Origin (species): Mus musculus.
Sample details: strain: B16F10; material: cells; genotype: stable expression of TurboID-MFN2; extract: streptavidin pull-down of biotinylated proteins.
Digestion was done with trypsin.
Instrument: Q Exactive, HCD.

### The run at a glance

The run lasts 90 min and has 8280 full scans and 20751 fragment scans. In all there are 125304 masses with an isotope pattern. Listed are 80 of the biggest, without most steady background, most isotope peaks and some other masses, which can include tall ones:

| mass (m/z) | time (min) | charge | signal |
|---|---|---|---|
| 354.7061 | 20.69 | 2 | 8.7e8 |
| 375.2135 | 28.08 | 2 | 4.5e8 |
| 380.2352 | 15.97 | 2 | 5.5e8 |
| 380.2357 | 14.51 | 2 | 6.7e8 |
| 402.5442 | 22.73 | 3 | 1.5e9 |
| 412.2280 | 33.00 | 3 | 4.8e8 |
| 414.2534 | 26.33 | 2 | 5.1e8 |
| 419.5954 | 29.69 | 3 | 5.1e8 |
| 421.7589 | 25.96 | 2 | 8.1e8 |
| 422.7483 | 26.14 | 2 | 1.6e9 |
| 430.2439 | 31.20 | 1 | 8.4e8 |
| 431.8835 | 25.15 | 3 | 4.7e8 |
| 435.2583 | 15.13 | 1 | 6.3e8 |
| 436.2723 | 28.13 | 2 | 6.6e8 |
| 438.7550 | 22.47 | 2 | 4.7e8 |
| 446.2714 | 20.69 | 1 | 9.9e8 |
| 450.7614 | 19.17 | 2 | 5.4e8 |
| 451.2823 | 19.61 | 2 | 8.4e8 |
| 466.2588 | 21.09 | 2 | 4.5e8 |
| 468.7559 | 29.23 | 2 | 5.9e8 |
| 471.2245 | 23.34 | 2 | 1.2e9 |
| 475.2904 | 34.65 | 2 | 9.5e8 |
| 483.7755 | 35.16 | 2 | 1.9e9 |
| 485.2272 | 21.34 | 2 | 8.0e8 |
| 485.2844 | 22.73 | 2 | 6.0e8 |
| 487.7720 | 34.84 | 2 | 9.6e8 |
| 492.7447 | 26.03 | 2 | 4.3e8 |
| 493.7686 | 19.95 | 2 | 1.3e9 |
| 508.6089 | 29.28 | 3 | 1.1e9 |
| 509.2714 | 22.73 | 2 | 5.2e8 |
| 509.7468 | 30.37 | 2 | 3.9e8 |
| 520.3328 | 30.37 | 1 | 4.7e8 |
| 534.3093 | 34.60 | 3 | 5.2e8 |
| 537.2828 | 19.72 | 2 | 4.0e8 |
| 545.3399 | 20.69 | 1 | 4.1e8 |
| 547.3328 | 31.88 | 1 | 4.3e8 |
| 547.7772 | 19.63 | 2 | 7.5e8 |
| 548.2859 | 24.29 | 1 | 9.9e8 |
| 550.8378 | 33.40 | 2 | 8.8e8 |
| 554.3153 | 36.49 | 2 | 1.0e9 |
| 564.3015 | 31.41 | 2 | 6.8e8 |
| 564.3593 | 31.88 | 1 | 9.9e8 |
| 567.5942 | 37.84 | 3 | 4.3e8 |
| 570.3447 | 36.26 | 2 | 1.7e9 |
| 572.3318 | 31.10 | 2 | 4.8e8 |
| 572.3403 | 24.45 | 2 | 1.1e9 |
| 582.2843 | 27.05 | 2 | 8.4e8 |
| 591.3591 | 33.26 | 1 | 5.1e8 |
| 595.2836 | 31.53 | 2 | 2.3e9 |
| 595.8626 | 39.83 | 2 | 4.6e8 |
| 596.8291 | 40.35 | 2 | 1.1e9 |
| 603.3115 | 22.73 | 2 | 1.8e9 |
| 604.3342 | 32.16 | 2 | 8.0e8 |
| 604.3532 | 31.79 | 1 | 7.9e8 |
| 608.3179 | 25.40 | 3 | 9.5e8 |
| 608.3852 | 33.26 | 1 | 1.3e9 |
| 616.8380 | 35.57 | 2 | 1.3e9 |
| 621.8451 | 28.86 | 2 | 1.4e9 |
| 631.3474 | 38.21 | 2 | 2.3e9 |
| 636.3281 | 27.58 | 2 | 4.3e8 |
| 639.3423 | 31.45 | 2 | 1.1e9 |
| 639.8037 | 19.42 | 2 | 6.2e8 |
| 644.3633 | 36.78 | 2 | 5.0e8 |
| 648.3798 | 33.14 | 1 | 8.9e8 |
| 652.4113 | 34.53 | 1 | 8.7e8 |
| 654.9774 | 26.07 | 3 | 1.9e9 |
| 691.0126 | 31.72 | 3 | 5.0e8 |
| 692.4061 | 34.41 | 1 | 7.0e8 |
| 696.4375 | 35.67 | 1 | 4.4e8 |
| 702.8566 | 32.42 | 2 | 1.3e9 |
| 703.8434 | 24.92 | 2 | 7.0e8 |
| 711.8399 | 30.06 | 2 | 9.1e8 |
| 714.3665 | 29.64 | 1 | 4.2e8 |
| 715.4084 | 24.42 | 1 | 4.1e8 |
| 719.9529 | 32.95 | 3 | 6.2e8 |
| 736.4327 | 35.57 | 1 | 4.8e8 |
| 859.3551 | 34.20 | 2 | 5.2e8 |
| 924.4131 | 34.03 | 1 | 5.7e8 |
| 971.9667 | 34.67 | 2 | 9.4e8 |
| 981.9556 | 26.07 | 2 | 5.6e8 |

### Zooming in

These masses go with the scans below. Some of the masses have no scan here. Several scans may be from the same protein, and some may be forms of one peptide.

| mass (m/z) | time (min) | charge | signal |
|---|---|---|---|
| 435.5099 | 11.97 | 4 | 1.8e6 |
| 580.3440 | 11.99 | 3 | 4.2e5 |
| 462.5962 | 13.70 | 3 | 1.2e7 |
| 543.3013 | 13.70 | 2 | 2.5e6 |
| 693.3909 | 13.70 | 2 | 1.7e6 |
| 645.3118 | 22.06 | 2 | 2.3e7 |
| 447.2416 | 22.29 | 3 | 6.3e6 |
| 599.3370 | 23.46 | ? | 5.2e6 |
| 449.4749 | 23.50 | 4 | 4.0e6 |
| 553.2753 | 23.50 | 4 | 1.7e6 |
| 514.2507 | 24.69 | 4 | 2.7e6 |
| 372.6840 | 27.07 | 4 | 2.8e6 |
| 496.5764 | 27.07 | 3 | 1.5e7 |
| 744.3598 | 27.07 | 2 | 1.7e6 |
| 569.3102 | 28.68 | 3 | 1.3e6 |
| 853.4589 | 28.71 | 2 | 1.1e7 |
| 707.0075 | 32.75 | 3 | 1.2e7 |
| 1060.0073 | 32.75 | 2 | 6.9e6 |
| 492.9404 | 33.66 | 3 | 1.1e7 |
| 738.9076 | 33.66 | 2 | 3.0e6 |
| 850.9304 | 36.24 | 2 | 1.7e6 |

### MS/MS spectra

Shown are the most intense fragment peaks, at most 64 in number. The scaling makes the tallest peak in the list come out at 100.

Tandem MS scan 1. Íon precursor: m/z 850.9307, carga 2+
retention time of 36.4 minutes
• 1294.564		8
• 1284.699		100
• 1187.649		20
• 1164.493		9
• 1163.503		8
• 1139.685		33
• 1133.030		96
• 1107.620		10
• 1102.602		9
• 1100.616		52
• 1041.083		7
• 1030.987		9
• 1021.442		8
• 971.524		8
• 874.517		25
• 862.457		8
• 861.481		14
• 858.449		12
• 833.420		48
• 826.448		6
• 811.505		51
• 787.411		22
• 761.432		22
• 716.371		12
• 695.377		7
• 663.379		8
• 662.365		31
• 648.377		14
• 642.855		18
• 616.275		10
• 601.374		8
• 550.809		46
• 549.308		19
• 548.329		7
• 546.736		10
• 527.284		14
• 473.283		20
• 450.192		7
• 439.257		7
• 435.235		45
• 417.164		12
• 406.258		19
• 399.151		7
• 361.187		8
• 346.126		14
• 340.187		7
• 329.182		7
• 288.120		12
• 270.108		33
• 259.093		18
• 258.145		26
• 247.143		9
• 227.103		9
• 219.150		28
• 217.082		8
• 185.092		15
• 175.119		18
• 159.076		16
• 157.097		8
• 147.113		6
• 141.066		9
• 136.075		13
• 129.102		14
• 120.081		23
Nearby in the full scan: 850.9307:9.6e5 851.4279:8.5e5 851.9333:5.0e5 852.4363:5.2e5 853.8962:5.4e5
Fragment annotation: 175.119 y1 | 435.235 y3 | 548.329 y4 | 662.365 y5 | 761.432 y6 | 874.517 y7 | 1100.616 y9 | 550.809 y9 2+ | 1187.649 y10 | 1284.699 y11 | 642.855 y11 2+ | 159.076 b2 | 288.120 b3 | 417.164 b4 | 141.066 b2-H2O | 270.108 b3-H2O | 399.151 b4-H2O | 157.097 internal PS-CO | 185.092 internal PS | 217.082 internal SE | 227.103 internal EP | 259.093 internal EE | 340.187 internal PEL | 346.126 internal SEE | 439.257 internal PELV | 136.075 immonium Y
Best hit: ASEEPSPELVNLPYR, secure

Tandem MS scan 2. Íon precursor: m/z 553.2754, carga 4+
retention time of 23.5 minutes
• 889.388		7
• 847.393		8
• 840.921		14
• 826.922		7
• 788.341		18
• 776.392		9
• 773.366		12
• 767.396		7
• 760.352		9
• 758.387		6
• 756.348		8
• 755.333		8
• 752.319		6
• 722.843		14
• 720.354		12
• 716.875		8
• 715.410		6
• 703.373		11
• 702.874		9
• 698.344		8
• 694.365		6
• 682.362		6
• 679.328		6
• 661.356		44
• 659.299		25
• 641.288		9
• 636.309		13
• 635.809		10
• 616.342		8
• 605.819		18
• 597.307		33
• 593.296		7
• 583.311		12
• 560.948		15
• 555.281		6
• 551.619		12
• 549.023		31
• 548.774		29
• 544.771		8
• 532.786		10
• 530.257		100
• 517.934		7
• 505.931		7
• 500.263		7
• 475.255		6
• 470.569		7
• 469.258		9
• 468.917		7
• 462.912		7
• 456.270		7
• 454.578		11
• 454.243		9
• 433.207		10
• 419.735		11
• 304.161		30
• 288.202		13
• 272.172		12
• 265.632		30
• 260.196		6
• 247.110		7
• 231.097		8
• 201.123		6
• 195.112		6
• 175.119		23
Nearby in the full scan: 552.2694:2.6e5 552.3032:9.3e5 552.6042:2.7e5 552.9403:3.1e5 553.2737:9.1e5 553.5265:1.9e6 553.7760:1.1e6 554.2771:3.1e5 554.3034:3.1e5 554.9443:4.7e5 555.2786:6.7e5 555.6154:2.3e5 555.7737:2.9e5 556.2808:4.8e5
Fragment annotation: 175.119 y1 | 304.161 y2 | 433.207 y3 | 530.257 y4 | 265.632 y4 2+ | 659.299 y5 | 788.341 y6 | 889.388 y7 | 456.270 b3 | 682.362 b5 | 419.735 b6 2+ | 532.786 b8 2+ | 597.307 b9 2+ | 661.356 b10 2+ | 776.392 b12 2+ | 517.934 b12 3+ | 840.921 b13 2+ | 560.948 b13 3+ | 593.296 b14 3+ | 636.309 b15 3+ | 679.328 b16 3+ | 641.288 y5-H2O | 756.348 y12-NH3 2+ | 702.874 b11-H2O 2+ | 703.373 b11-NH3 2+ | 767.396 b12-H2O 2+ | 548.774 precursor-H2O 4+ | 549.023 precursor-NH3 4+ | 231.097 internal TE
Best hit: RLWPERPEEKTEEPEER, secure

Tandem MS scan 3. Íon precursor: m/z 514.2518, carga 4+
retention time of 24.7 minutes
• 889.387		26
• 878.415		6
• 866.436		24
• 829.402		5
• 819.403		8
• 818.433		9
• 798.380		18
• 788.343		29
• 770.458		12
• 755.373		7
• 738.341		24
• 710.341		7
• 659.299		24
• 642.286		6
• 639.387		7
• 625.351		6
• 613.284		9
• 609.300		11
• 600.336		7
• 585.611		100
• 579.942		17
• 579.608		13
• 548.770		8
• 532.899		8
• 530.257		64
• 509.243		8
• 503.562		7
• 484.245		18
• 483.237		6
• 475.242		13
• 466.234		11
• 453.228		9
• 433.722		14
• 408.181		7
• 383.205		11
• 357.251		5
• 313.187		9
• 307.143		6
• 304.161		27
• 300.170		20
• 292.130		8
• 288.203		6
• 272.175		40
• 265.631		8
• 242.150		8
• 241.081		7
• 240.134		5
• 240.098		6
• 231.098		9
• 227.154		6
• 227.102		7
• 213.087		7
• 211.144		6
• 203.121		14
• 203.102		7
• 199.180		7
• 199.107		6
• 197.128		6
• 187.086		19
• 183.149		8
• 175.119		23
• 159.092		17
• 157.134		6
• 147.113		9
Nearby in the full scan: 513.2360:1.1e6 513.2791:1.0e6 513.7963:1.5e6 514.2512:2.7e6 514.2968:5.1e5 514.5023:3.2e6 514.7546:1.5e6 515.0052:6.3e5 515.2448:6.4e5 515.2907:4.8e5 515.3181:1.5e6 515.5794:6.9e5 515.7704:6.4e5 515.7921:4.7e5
Relative to scan 2, the neutral mass is about 156.09 Da lighter. Shared peaks include that scan's y1, y2, y4, y4 2+, y5, y6 and y7. Shifted by that mass: scan 2's b3 to 300.170 (b2 here).
Fragment annotation: 175.119 y1 | 304.161 y2 | 530.257 y4 | 265.631 y4 2+ | 659.299 y5 | 788.343 y6 | 889.387 y7 | 509.243 y8 2+ | 585.611 y14 3+ | 300.170 b2 | 272.175 a2 | 199.107 internal PE-CO | 203.102 internal TE-CO | 213.087 internal TE-H2O | 227.102 internal PE | 231.098 internal TE | 383.205 internal PER | 609.300 internal PERPE | 738.341 internal PERPEE | 159.092 immonium W
Best hit: LWPERPEEKTEEPEER, secure

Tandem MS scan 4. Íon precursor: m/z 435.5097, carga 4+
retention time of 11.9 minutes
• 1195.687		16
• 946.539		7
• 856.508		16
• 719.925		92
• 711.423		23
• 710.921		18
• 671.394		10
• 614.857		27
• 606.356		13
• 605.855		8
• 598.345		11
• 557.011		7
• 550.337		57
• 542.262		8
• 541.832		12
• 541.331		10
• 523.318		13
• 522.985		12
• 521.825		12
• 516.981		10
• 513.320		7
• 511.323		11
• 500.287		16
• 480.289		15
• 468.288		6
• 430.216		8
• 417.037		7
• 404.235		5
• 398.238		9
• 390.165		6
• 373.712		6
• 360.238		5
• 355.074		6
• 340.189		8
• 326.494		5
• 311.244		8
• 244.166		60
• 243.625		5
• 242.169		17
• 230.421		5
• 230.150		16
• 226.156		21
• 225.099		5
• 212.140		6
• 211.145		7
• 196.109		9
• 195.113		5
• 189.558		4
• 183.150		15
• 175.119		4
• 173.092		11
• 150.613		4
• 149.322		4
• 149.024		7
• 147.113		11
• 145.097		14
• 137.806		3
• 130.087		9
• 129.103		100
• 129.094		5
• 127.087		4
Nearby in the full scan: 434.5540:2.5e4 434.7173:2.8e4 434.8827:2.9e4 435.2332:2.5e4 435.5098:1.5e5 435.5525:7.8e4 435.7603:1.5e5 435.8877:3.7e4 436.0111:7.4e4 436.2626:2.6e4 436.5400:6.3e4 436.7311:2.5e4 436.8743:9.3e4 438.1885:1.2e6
Fragment annotation: 147.113 y1 | 244.166 y2 | 521.825 y9 2+ | 550.337 y10 2+ | 614.857 y11 2+ | 671.394 y12 2+ | 719.925 y13 2+ | 480.289 y13 3+ | 522.985 y14 3+ | 173.092 b2 | 398.238 b4 | 511.323 b5 | 129.103 y1-H2O | 130.087 y1-NH3 | 226.156 y2-H2O | 242.169 y4-NH3 2+ | 541.331 y10-H2O 2+ | 605.855 y11-H2O 2+ | 710.921 y13-H2O 2+ | 711.423 y13-NH3 2+ | 340.189 b7-H2O 2+ | 145.097 a2 | 183.150 internal PL-CO | 211.145 internal PL | 212.140 internal TK-H2O | 230.150 internal TK | 523.318 y14 3+ isotope | 541.832 y10-H2O 2+ isotope
Best hit: ATKPLEGSTRPTKKPK, secure

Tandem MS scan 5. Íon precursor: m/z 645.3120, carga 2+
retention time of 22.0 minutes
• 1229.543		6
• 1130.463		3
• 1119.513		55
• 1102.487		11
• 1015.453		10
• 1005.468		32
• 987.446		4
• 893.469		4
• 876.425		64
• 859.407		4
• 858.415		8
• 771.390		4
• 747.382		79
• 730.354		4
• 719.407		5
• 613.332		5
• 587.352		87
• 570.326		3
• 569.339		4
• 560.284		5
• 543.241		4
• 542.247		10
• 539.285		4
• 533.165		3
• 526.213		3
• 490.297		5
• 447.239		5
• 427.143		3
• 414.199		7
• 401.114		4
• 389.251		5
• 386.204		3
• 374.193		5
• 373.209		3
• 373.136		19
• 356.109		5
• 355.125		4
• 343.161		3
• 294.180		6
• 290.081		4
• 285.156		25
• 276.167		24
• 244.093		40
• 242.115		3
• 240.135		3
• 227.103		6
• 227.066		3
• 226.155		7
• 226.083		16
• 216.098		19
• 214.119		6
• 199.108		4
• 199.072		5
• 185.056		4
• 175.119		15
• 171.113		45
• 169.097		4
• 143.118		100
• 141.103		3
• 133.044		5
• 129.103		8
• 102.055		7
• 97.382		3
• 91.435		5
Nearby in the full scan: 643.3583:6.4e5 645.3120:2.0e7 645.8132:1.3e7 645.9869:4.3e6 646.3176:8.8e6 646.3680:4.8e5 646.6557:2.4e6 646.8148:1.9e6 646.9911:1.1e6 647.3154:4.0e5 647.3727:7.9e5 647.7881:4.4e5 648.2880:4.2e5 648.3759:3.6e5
Fragment annotation: 175.119 y1 | 276.167 y2 | 389.251 y3 | 490.297 y4 | 587.352 y5 | 294.180 y5 2+ | 747.382 y6 | 374.193 y6 2+ | 876.425 y7 | 1005.468 y8 | 1119.513 y9 | 171.113 b2 | 285.156 b3 | 414.199 b4 | 543.241 b5 | 569.339 y5-H2O | 570.326 y5-NH3 | 730.354 y6-NH3 | 858.415 y7-H2O | 1102.487 y9-NH3 | 526.213 b5-NH3 | 143.118 a2 | 386.204 a4 | 199.108 internal PT | 214.119 internal VN | 216.098 internal NE-CO | 226.083 internal NE-H2O | 244.093 internal NE | 290.081 internal EC(+57.02) | 343.161 internal VNE | 355.125 internal NEE-H2O | 373.136 internal NEE | 533.165 internal NEEC(+57.02) | 102.055 immonium E | 133.044 immonium C(cam)
Best hit: AVNEEC(+57.02)PTITR, secure

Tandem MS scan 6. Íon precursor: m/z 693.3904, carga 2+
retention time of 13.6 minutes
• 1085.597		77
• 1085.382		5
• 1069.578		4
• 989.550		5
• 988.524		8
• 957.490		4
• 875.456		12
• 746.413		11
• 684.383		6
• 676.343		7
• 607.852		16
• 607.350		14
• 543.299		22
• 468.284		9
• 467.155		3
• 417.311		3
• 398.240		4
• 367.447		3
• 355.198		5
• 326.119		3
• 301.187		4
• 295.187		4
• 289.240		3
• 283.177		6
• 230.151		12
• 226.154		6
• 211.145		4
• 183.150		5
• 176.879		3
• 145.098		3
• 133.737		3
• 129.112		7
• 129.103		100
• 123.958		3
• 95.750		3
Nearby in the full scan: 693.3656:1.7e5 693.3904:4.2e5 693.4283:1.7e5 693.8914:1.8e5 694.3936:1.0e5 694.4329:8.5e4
Fragment annotation: 746.413 y7 | 875.456 y8 | 1085.597 y10 | 543.299 y10 2+ | 607.350 y11 2+ | 301.187 b3 | 398.240 b4 | 129.103 y1-H2O | 230.151 y2-H2O | 283.177 b3-H2O | 145.098 a2 | 684.383 precursor-H2O 2+ | 183.150 internal PL-CO | 211.145 internal PL | 226.154 internal KP | 468.284 internal KPLE | 129.112 immonium R | 607.852 y11 2+ isotope
Best hit: ATKPLEGSTRPTK, probable

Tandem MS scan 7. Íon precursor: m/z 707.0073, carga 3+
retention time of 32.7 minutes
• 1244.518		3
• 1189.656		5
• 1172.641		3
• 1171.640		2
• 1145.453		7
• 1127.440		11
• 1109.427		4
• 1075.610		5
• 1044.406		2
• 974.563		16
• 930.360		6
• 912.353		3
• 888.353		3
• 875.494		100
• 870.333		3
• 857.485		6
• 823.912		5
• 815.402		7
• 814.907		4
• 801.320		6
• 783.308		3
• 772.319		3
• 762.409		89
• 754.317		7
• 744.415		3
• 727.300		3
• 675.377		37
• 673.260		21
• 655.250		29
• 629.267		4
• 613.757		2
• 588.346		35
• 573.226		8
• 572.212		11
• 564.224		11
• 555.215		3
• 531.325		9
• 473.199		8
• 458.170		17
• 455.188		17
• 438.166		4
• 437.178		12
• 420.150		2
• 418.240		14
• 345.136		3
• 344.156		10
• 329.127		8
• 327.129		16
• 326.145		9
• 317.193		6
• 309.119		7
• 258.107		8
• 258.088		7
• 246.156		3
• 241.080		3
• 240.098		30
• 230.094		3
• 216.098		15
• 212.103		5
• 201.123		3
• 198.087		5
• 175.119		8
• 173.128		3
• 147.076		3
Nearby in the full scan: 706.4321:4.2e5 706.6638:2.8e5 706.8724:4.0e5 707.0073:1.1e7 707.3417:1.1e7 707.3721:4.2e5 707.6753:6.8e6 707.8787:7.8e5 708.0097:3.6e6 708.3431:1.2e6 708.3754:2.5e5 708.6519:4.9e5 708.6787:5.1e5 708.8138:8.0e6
Fragment annotation: 175.119 y1 | 246.156 y2 | 317.193 y3 | 418.240 y4 | 531.325 y5 | 588.346 y6 | 675.377 y7 | 762.409 y8 | 875.494 y9 | 974.563 y10 | 1075.610 y11 | 1189.656 y12 | 823.912 y16 2+ | 258.107 b2 | 473.199 b4 | 801.320 b7 | 930.360 b8 | 1044.406 b9 | 1145.453 b10 | 1244.518 b11 | 857.485 y9-H2O | 1171.640 y12-H2O | 814.907 y16-H2O 2+ | 815.402 y16-NH3 2+ | 240.098 b2-H2O | 241.080 b2-NH3 | 327.129 b3-H2O | 455.188 b4-H2O | 783.308 b7-H2O | 912.353 b8-H2O | 1127.440 b10-H2O | 173.128 internal TV-CO | 198.087 internal QS-H2O | 201.123 internal TV | 216.098 internal QS | 326.145 internal QSQ-H2O | 329.127 internal PC(+57.02)A | 344.156 internal QSQ | 458.170 internal PC(+57.02)AE | 572.212 internal PC(+57.02)AEN | 673.260 internal PC(+57.02)AENT | 1172.641 y12-H2O isotope
Best hit: EQSQPC(+57.02)AENTVLSSGLTAAR, secure

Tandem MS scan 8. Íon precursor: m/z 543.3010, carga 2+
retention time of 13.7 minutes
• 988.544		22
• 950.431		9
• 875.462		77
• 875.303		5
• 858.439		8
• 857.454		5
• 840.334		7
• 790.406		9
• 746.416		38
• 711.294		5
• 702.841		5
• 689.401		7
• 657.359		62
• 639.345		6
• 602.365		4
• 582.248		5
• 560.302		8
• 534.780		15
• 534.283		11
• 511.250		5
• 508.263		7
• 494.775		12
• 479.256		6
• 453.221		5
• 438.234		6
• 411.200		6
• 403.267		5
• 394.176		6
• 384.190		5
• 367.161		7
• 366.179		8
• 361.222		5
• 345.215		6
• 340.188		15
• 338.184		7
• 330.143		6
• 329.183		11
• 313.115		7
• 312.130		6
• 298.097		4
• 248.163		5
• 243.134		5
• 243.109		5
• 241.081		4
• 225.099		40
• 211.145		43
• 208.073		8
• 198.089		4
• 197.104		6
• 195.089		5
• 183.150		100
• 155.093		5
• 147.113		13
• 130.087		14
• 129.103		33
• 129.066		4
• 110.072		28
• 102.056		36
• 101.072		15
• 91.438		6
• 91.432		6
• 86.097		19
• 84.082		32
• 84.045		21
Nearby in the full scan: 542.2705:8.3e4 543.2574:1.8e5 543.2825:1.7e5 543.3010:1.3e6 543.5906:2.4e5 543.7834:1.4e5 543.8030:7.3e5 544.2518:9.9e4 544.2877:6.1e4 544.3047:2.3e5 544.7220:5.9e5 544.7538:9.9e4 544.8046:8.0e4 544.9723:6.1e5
Fragment annotation: 147.113 y1 | 248.163 y2 | 345.215 y3 | 602.365 y5 | 689.401 y6 | 746.416 y7 | 875.462 y8 | 438.234 y8 2+ | 988.544 y9 | 494.775 y9 2+ | 211.145 b2 | 340.188 b3 | 129.103 y1-H2O | 130.087 y1-NH3 | 857.454 y8-H2O | 858.439 y8-NH3 | 183.150 a2 | 243.134 internal LE | 84.045 immonium E-H2O | 84.082 immonium K-NH3 | 86.097 immonium L/I | 102.056 immonium E
Best hit: PLEGSTRPTK, secure

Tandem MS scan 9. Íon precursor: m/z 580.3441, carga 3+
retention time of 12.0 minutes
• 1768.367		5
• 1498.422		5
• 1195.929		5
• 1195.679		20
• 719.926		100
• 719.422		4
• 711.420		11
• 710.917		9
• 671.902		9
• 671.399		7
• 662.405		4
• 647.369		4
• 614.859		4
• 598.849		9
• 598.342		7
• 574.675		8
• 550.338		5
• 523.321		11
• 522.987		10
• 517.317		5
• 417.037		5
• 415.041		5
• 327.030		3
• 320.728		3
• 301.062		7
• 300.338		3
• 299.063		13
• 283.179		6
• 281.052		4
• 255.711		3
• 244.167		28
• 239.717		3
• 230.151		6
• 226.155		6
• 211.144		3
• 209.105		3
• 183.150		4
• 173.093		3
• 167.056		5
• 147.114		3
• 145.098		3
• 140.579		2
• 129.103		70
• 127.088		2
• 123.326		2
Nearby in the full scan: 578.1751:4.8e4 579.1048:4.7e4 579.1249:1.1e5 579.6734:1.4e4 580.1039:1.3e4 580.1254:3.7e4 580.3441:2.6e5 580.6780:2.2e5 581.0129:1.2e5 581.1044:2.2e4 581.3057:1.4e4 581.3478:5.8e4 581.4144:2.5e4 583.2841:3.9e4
Same neutral mass as scan 4, at another charge and at about the same time. The peaks in common include that scan's b2, y1, y2, y10 2+, y11 2+, y12 2+, y13 2+ and y14 3+.
Fragment annotation: 147.114 y1 | 244.167 y2 | 550.338 y10 2+ | 614.859 y11 2+ | 671.399 y12 2+ | 719.926 y13 2+ | 522.987 y14 3+ | 173.093 b2 | 129.103 y1-H2O | 226.155 y2-H2O | 710.917 y13-H2O 2+ | 711.420 y13-NH3 2+ | 283.179 b3-H2O | 145.098 a2 | 574.675 precursor-NH3 3+ | 183.150 internal PL-CO | 211.144 internal PL | 230.151 internal TK | 523.321 y14 3+ isotope | 671.902 y12 2+ isotope
Best hit: ATKPLEGSTRPTKKPK, probable

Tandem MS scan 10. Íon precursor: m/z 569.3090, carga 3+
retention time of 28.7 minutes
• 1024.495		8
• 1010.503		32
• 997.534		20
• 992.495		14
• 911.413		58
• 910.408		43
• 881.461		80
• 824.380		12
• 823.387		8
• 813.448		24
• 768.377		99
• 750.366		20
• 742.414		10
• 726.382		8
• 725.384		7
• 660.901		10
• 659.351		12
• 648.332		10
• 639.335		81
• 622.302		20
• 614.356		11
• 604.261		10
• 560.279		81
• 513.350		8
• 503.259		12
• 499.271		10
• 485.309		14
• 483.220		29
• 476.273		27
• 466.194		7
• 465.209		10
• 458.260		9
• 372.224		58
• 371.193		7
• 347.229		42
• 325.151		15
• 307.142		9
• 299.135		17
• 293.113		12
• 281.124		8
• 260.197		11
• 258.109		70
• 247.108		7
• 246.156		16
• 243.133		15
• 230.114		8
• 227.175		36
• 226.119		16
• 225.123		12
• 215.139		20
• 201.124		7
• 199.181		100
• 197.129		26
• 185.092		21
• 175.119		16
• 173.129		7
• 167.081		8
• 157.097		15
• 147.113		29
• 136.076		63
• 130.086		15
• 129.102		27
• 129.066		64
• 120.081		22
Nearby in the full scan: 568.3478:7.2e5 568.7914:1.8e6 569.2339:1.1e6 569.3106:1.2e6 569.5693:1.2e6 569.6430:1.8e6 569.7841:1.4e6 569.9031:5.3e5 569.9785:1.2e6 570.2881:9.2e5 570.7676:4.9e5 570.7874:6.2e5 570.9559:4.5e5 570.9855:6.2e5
Fragment annotation: 147.113 y1 | 372.224 y3 | 485.309 y4 | 614.356 y5 | 742.414 y6 | 813.448 y7 | 997.534 y9 | 499.271 y9 2+ | 648.332 y12 2+ | 227.175 b2 | 129.102 y1-H2O | 130.086 y1-NH3 | 725.384 y6-NH3 | 639.335 y12-H2O 2+ | 199.181 a2 | 281.124 internal PSN-H2O | 299.135 internal PSN | 483.220 internal PSPSN
Best hit: LLPSPSNPSAQELPQK, secure
Probably mixed in: GAELEYESLK [z=2] - 129.066 b2 | 258.109 b3 | 260.197 y2 | 347.229 y3 | 371.193 b4 | 476.273 y4 | 768.377 y6 | 881.461 y7 | 1010.503 y8

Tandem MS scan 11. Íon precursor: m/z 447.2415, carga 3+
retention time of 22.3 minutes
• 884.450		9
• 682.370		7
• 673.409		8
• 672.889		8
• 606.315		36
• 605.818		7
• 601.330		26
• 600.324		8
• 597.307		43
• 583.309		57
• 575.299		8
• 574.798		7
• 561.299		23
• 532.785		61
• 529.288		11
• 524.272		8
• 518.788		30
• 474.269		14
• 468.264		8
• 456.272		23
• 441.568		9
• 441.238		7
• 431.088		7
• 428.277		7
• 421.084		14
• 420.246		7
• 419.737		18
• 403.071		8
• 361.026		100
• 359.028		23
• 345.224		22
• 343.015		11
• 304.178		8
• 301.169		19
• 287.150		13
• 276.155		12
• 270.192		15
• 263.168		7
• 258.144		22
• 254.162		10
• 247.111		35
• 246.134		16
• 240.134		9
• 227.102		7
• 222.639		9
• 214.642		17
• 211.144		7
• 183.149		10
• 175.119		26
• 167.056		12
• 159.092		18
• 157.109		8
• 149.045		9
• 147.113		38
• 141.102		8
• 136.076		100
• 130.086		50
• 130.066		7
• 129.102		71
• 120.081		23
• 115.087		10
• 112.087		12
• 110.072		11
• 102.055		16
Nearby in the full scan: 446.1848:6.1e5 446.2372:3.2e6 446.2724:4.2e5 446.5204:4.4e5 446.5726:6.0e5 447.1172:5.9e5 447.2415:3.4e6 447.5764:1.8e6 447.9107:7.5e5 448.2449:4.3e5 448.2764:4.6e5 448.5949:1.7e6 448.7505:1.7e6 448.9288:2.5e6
Compared with scan 2, the neutral mass is about 870.37 Da lighter. Recurring here: scan 2's b3, b5, b6 2+, b8 2+ and b9 2+.
Fragment annotation: 147.113 y1 | 276.155 y2 | 884.450 y7 | 270.192 b2 | 456.272 b3 | 682.370 b5 | 419.737 b6 2+ | 468.264 b7 2+ | 532.785 b8 2+ | 597.307 b9 2+ | 129.102 y1-H2O | 130.086 y1-NH3 | 258.144 y2-H2O | 130.066 y2-NH3 2+ | 583.309 y9-H2O 2+ | 524.272 b8-NH3 2+ | 428.277 a3 | 441.238 precursor-H2O 3+ | 441.568 precursor-NH3 3+ | 102.055 immonium E | 112.087 immonium R-NH3 | 159.092 immonium W
Best hit: RLWPERPEEK, secure

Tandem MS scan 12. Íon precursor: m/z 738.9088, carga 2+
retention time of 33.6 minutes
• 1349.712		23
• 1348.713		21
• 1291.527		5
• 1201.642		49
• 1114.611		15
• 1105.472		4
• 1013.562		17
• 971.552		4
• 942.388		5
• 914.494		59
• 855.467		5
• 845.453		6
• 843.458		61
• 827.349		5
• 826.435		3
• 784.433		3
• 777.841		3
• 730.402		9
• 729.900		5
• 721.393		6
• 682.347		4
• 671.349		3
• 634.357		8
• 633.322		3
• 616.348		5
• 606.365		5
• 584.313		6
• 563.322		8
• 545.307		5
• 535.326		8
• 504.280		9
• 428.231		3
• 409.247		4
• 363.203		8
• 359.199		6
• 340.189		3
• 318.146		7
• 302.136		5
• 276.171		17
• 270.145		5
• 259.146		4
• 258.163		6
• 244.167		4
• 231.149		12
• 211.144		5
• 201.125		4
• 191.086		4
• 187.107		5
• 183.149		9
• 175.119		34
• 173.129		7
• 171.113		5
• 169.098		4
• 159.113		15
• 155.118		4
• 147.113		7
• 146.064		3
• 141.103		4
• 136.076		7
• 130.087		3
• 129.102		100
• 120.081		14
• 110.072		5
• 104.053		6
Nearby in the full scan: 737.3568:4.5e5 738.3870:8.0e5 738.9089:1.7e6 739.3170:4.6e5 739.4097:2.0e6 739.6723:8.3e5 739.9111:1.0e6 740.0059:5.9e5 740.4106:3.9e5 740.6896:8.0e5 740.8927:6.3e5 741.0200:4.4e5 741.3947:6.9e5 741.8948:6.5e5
Fragment annotation: 175.119 y1 | 504.280 y4 | 633.322 y5 | 843.458 y7 | 914.494 y8 | 1013.562 y9 | 1114.611 y10 | 1201.642 y11 | 1348.713 y12 | 276.171 b2 | 363.203 b3 | 563.322 b5 | 634.357 b6 | 826.435 y7-NH3 | 258.163 b2-H2O | 259.146 b2-NH3 | 545.307 b5-H2O | 616.348 b6-H2O | 535.326 a5 | 606.365 a6 | 729.900 precursor-H2O 2+ | 141.103 internal AP-CO | 169.098 internal AP | 171.113 internal VA | 173.129 internal TV-CO | 183.149 internal PL-CO | 201.125 internal TV | 211.144 internal PL | 340.189 internal PLE | 120.081 immonium F | 1349.712 y12 isotope
Best hit: KFSTVAPLETLDR, secure

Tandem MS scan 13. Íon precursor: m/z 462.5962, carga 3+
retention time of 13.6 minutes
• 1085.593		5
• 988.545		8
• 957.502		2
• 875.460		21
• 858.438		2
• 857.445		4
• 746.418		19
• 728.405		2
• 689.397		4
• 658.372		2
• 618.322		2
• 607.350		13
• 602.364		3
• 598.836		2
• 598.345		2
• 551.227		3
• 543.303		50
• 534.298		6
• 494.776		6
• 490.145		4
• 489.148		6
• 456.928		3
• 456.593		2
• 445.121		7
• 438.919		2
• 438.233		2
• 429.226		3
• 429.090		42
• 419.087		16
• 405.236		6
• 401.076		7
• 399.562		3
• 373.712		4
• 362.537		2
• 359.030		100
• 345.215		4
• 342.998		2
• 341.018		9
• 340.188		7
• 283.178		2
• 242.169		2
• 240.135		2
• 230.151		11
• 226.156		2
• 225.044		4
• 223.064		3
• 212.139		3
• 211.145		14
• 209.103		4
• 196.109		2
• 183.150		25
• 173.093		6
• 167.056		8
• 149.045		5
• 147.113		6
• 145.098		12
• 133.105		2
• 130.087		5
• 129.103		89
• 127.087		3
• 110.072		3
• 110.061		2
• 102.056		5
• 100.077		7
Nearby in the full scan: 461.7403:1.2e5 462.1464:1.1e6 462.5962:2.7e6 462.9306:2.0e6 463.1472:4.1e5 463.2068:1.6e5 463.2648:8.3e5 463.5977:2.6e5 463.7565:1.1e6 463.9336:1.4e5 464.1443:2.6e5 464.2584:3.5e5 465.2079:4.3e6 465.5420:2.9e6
The same neutral mass as scan 6, in a different charge state and at about the same time. The peaks in common include that scan's y7, y8, y10, y10 2+ and y11 2+.
Fragment annotation: 147.113 y1 | 345.215 y3 | 602.364 y5 | 689.397 y6 | 746.418 y7 | 373.712 y7 2+ | 875.460 y8 | 438.233 y8 2+ | 988.545 y9 | 494.776 y9 2+ | 1085.593 y10 | 543.303 y10 2+ | 362.537 y10 3+ | 607.350 y11 2+ | 405.236 y11 3+ | 438.919 y12 3+ | 173.093 b2 | 129.103 y1-H2O | 130.087 y1-NH3 | 230.151 y2-H2O | 728.405 y7-H2O | 857.445 y8-H2O | 858.438 y8-NH3 | 429.226 y8-H2O 2+ | 534.298 y10-H2O 2+ | 598.345 y11-H2O 2+ | 598.836 y11-NH3 2+ | 283.178 b3-H2O | 145.098 a2 | 456.593 precursor-H2O 3+ | 340.188 internal PLE | 102.056 immonium E | 456.928 precursor-H2O 3+ isotope
Best hit: ATKPLEGSTRPTK, secure

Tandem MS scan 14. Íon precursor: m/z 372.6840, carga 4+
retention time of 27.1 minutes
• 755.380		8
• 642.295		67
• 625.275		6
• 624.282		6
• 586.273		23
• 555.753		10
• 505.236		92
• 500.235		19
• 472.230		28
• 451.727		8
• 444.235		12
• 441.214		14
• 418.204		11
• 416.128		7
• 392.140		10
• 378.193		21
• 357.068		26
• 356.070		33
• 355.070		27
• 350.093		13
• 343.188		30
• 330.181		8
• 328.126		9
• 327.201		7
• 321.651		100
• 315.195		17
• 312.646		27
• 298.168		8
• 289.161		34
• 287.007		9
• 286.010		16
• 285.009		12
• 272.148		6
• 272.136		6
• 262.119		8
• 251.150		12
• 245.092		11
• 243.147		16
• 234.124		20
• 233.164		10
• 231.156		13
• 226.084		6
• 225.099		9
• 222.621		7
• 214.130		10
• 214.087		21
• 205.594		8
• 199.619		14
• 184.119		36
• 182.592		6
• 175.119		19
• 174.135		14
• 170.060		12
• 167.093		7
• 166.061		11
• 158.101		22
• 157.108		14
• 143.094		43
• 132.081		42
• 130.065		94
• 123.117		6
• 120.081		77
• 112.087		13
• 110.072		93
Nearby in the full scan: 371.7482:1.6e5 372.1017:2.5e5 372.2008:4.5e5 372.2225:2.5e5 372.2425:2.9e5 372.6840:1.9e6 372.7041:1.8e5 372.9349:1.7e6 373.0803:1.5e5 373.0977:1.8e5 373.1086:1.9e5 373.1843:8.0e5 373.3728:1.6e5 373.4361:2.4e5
Fragment annotation: 175.119 y1 | 289.161 y2 | 418.204 y3 | 505.236 y4 | 642.295 y5 | 321.651 y5 2+ | 755.380 y6 | 378.193 y6 2+ | 451.727 y7 2+ | 343.188 b2 | 472.230 b3 | 586.273 b4 | 157.108 y1-H2O | 272.136 y2-NH3 | 624.282 y5-H2O | 312.646 y5-H2O 2+ | 500.235 y8-NH3 2+ | 315.195 a2 | 444.235 a3 | 225.099 internal HS | 234.124 internal NF-CO | 251.150 internal IH | 262.119 internal NF | 110.072 immonium H | 112.087 immonium R-NH3 | 120.081 immonium F
Best hit: RWENFIHSENR, secure

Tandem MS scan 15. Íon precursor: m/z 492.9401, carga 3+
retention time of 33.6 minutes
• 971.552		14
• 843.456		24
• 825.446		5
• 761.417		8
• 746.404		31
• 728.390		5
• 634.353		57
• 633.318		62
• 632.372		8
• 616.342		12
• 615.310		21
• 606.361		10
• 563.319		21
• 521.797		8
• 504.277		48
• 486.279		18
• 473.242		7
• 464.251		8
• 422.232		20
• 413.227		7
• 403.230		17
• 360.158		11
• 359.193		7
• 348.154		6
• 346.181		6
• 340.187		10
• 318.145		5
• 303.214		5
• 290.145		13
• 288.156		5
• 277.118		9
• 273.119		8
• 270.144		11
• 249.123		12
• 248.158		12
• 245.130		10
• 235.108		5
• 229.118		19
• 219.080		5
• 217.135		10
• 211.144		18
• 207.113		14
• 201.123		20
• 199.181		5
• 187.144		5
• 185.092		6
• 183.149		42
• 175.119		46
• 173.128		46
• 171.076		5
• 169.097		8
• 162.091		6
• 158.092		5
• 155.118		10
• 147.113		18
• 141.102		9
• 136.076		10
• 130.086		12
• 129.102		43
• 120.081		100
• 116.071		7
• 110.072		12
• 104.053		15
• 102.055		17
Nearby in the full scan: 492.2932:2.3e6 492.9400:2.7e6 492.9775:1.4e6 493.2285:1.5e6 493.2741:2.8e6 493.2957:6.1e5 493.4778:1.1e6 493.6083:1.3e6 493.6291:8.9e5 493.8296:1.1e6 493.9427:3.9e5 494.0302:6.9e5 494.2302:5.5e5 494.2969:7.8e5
Same neutral mass as scan 12, at another charge and at about the same time. The peaks in common include scan 12's b5, b6, y1, y4, y5 and y7.
Fragment annotation: 175.119 y1 | 290.145 y2 | 403.230 y3 | 504.277 y4 | 633.318 y5 | 746.404 y6 | 843.456 y7 | 422.232 y7 2+ | 464.251 b4 | 563.319 b5 | 634.353 b6 | 158.092 y1-NH3 | 273.119 y2-NH3 | 615.310 y5-H2O | 728.390 y6-H2O | 825.446 y7-H2O | 413.227 y7-H2O 2+ | 616.342 b6-H2O | 606.361 a6 | 141.102 internal AP-CO | 169.097 internal AP | 173.128 internal TV-CO | 183.149 internal PL-CO | 201.123 internal TV | 207.113 internal FS-CO | 211.144 internal PL | 229.118 internal LD | 235.108 internal FS | 270.144 internal STV-H2O | 288.156 internal STV | 340.187 internal PLE | 359.193 internal STVA | 102.055 immonium E | 120.081 immonium F
Best hit: KFSTVAPLETLDR, secure

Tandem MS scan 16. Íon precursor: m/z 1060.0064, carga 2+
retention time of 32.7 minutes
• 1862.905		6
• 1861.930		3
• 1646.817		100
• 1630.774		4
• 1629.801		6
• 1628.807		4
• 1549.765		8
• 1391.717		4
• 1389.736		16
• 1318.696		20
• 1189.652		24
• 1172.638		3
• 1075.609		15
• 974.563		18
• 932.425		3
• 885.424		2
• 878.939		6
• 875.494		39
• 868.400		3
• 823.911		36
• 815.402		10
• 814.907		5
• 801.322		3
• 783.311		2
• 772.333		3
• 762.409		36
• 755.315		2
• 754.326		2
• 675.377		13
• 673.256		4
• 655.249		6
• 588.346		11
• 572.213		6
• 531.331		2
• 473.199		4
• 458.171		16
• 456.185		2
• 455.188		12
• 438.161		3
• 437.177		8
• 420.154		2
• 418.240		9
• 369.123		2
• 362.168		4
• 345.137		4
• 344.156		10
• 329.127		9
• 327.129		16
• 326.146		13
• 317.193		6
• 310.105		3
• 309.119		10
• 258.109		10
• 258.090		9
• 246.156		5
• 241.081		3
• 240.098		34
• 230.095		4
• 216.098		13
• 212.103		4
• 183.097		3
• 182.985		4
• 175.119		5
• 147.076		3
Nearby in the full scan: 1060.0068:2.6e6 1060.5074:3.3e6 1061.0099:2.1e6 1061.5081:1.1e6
Same neutral mass as scan 7, in a different charge state and at about the same time. The peaks in common include that scan's y6, y7, y8, y9, y10, y11, y12 and y16 2+.
Fragment annotation: 175.119 y1 | 246.156 y2 | 317.193 y3 | 418.240 y4 | 588.346 y6 | 675.377 y7 | 762.409 y8 | 875.494 y9 | 974.563 y10 | 1075.609 y11 | 1189.652 y12 | 1318.696 y13 | 1389.736 y14 | 1549.765 y15 | 1646.817 y16 | 823.911 y16 2+ | 258.109 b2 | 345.137 b3 | 473.199 b4 | 801.322 b7 | 1628.807 y16-H2O | 1629.801 y16-NH3 | 814.907 y16-H2O 2+ | 815.402 y16-NH3 2+ | 878.939 y17-H2O 2+ | 240.098 b2-H2O | 241.081 b2-NH3 | 327.129 b3-H2O | 455.188 b4-H2O | 783.311 b7-H2O | 216.098 internal QS | 230.095 internal PC(+57.02)-CO | 258.090 internal PC(+57.02) | 326.146 internal QSQ-H2O | 329.127 internal PC(+57.02)A | 344.156 internal QSQ | 458.171 internal PC(+57.02)AE | 572.213 internal PC(+57.02)AEN
Best hit: EQSQPC(+57.02)AENTVLSSGLTAAR, secure

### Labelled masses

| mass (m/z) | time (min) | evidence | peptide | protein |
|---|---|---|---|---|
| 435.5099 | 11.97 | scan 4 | ATKPLEGSTRPTKKPK | Aebp1 |
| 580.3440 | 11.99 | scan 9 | ATKPLEGSTRPTKKPK | Aebp1 |
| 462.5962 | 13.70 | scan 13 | ATKPLEGSTRPTK | Aebp1 |
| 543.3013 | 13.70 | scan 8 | PLEGSTRPTK | Aebp1 |
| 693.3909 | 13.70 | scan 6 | ATKPLEGSTRPTK | Aebp1 |
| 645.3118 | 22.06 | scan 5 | AVNEEC(+57.02)PTITR | Aebp1 |
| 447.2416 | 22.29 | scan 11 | RLWPERPEEK | Aebp1 |
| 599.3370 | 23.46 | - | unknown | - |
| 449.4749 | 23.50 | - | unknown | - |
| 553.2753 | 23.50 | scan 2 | RLWPERPEEKTEEPEER | Aebp1 |
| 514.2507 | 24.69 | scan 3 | LWPERPEEKTEEPEER | Aebp1 |
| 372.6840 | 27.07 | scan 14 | RWENFIHSENR | Csnk2a2 |
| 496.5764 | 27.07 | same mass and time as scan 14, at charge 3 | RWENFIHSENR | Csnk2a2 |
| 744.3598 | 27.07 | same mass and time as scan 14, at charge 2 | RWENFIHSENR | Csnk2a2 |
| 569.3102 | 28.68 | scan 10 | LLPSPSNPSAQELPQK | Aebp1 |
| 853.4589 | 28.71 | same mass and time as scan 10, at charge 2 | LLPSPSNPSAQELPQK | Aebp1 |
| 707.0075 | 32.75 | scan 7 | EQSQPC(+57.02)AENTVLSSGLTAAR | Csnk2a2 |
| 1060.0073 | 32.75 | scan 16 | EQSQPC(+57.02)AENTVLSSGLTAAR | Csnk2a2 |
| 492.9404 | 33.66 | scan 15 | KFSTVAPLETLDR | Aebp1 |
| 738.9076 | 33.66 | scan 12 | KFSTVAPLETLDR | Aebp1 |
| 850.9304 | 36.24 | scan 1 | ASEEPSPELVNLPYR | Chaf1b |

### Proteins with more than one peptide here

- Scans 2, 3, 4, 5, 6, 8, 9, 10, 11, 12, 13 and 15: 9 peptides of Adipocyte enhancer-binding protein 1 (Aebp1, Q640N1). These scans cover residues 103-118, 166-194, 261-277 and 567-577 of its 1128 residues.
- Scans 7, 14 and 16: 2 peptides of Casein kinase II subunit alpha' (Csnk2a2, O54833). These scans cover residues 281-291 and 331-350 of its 350 residues.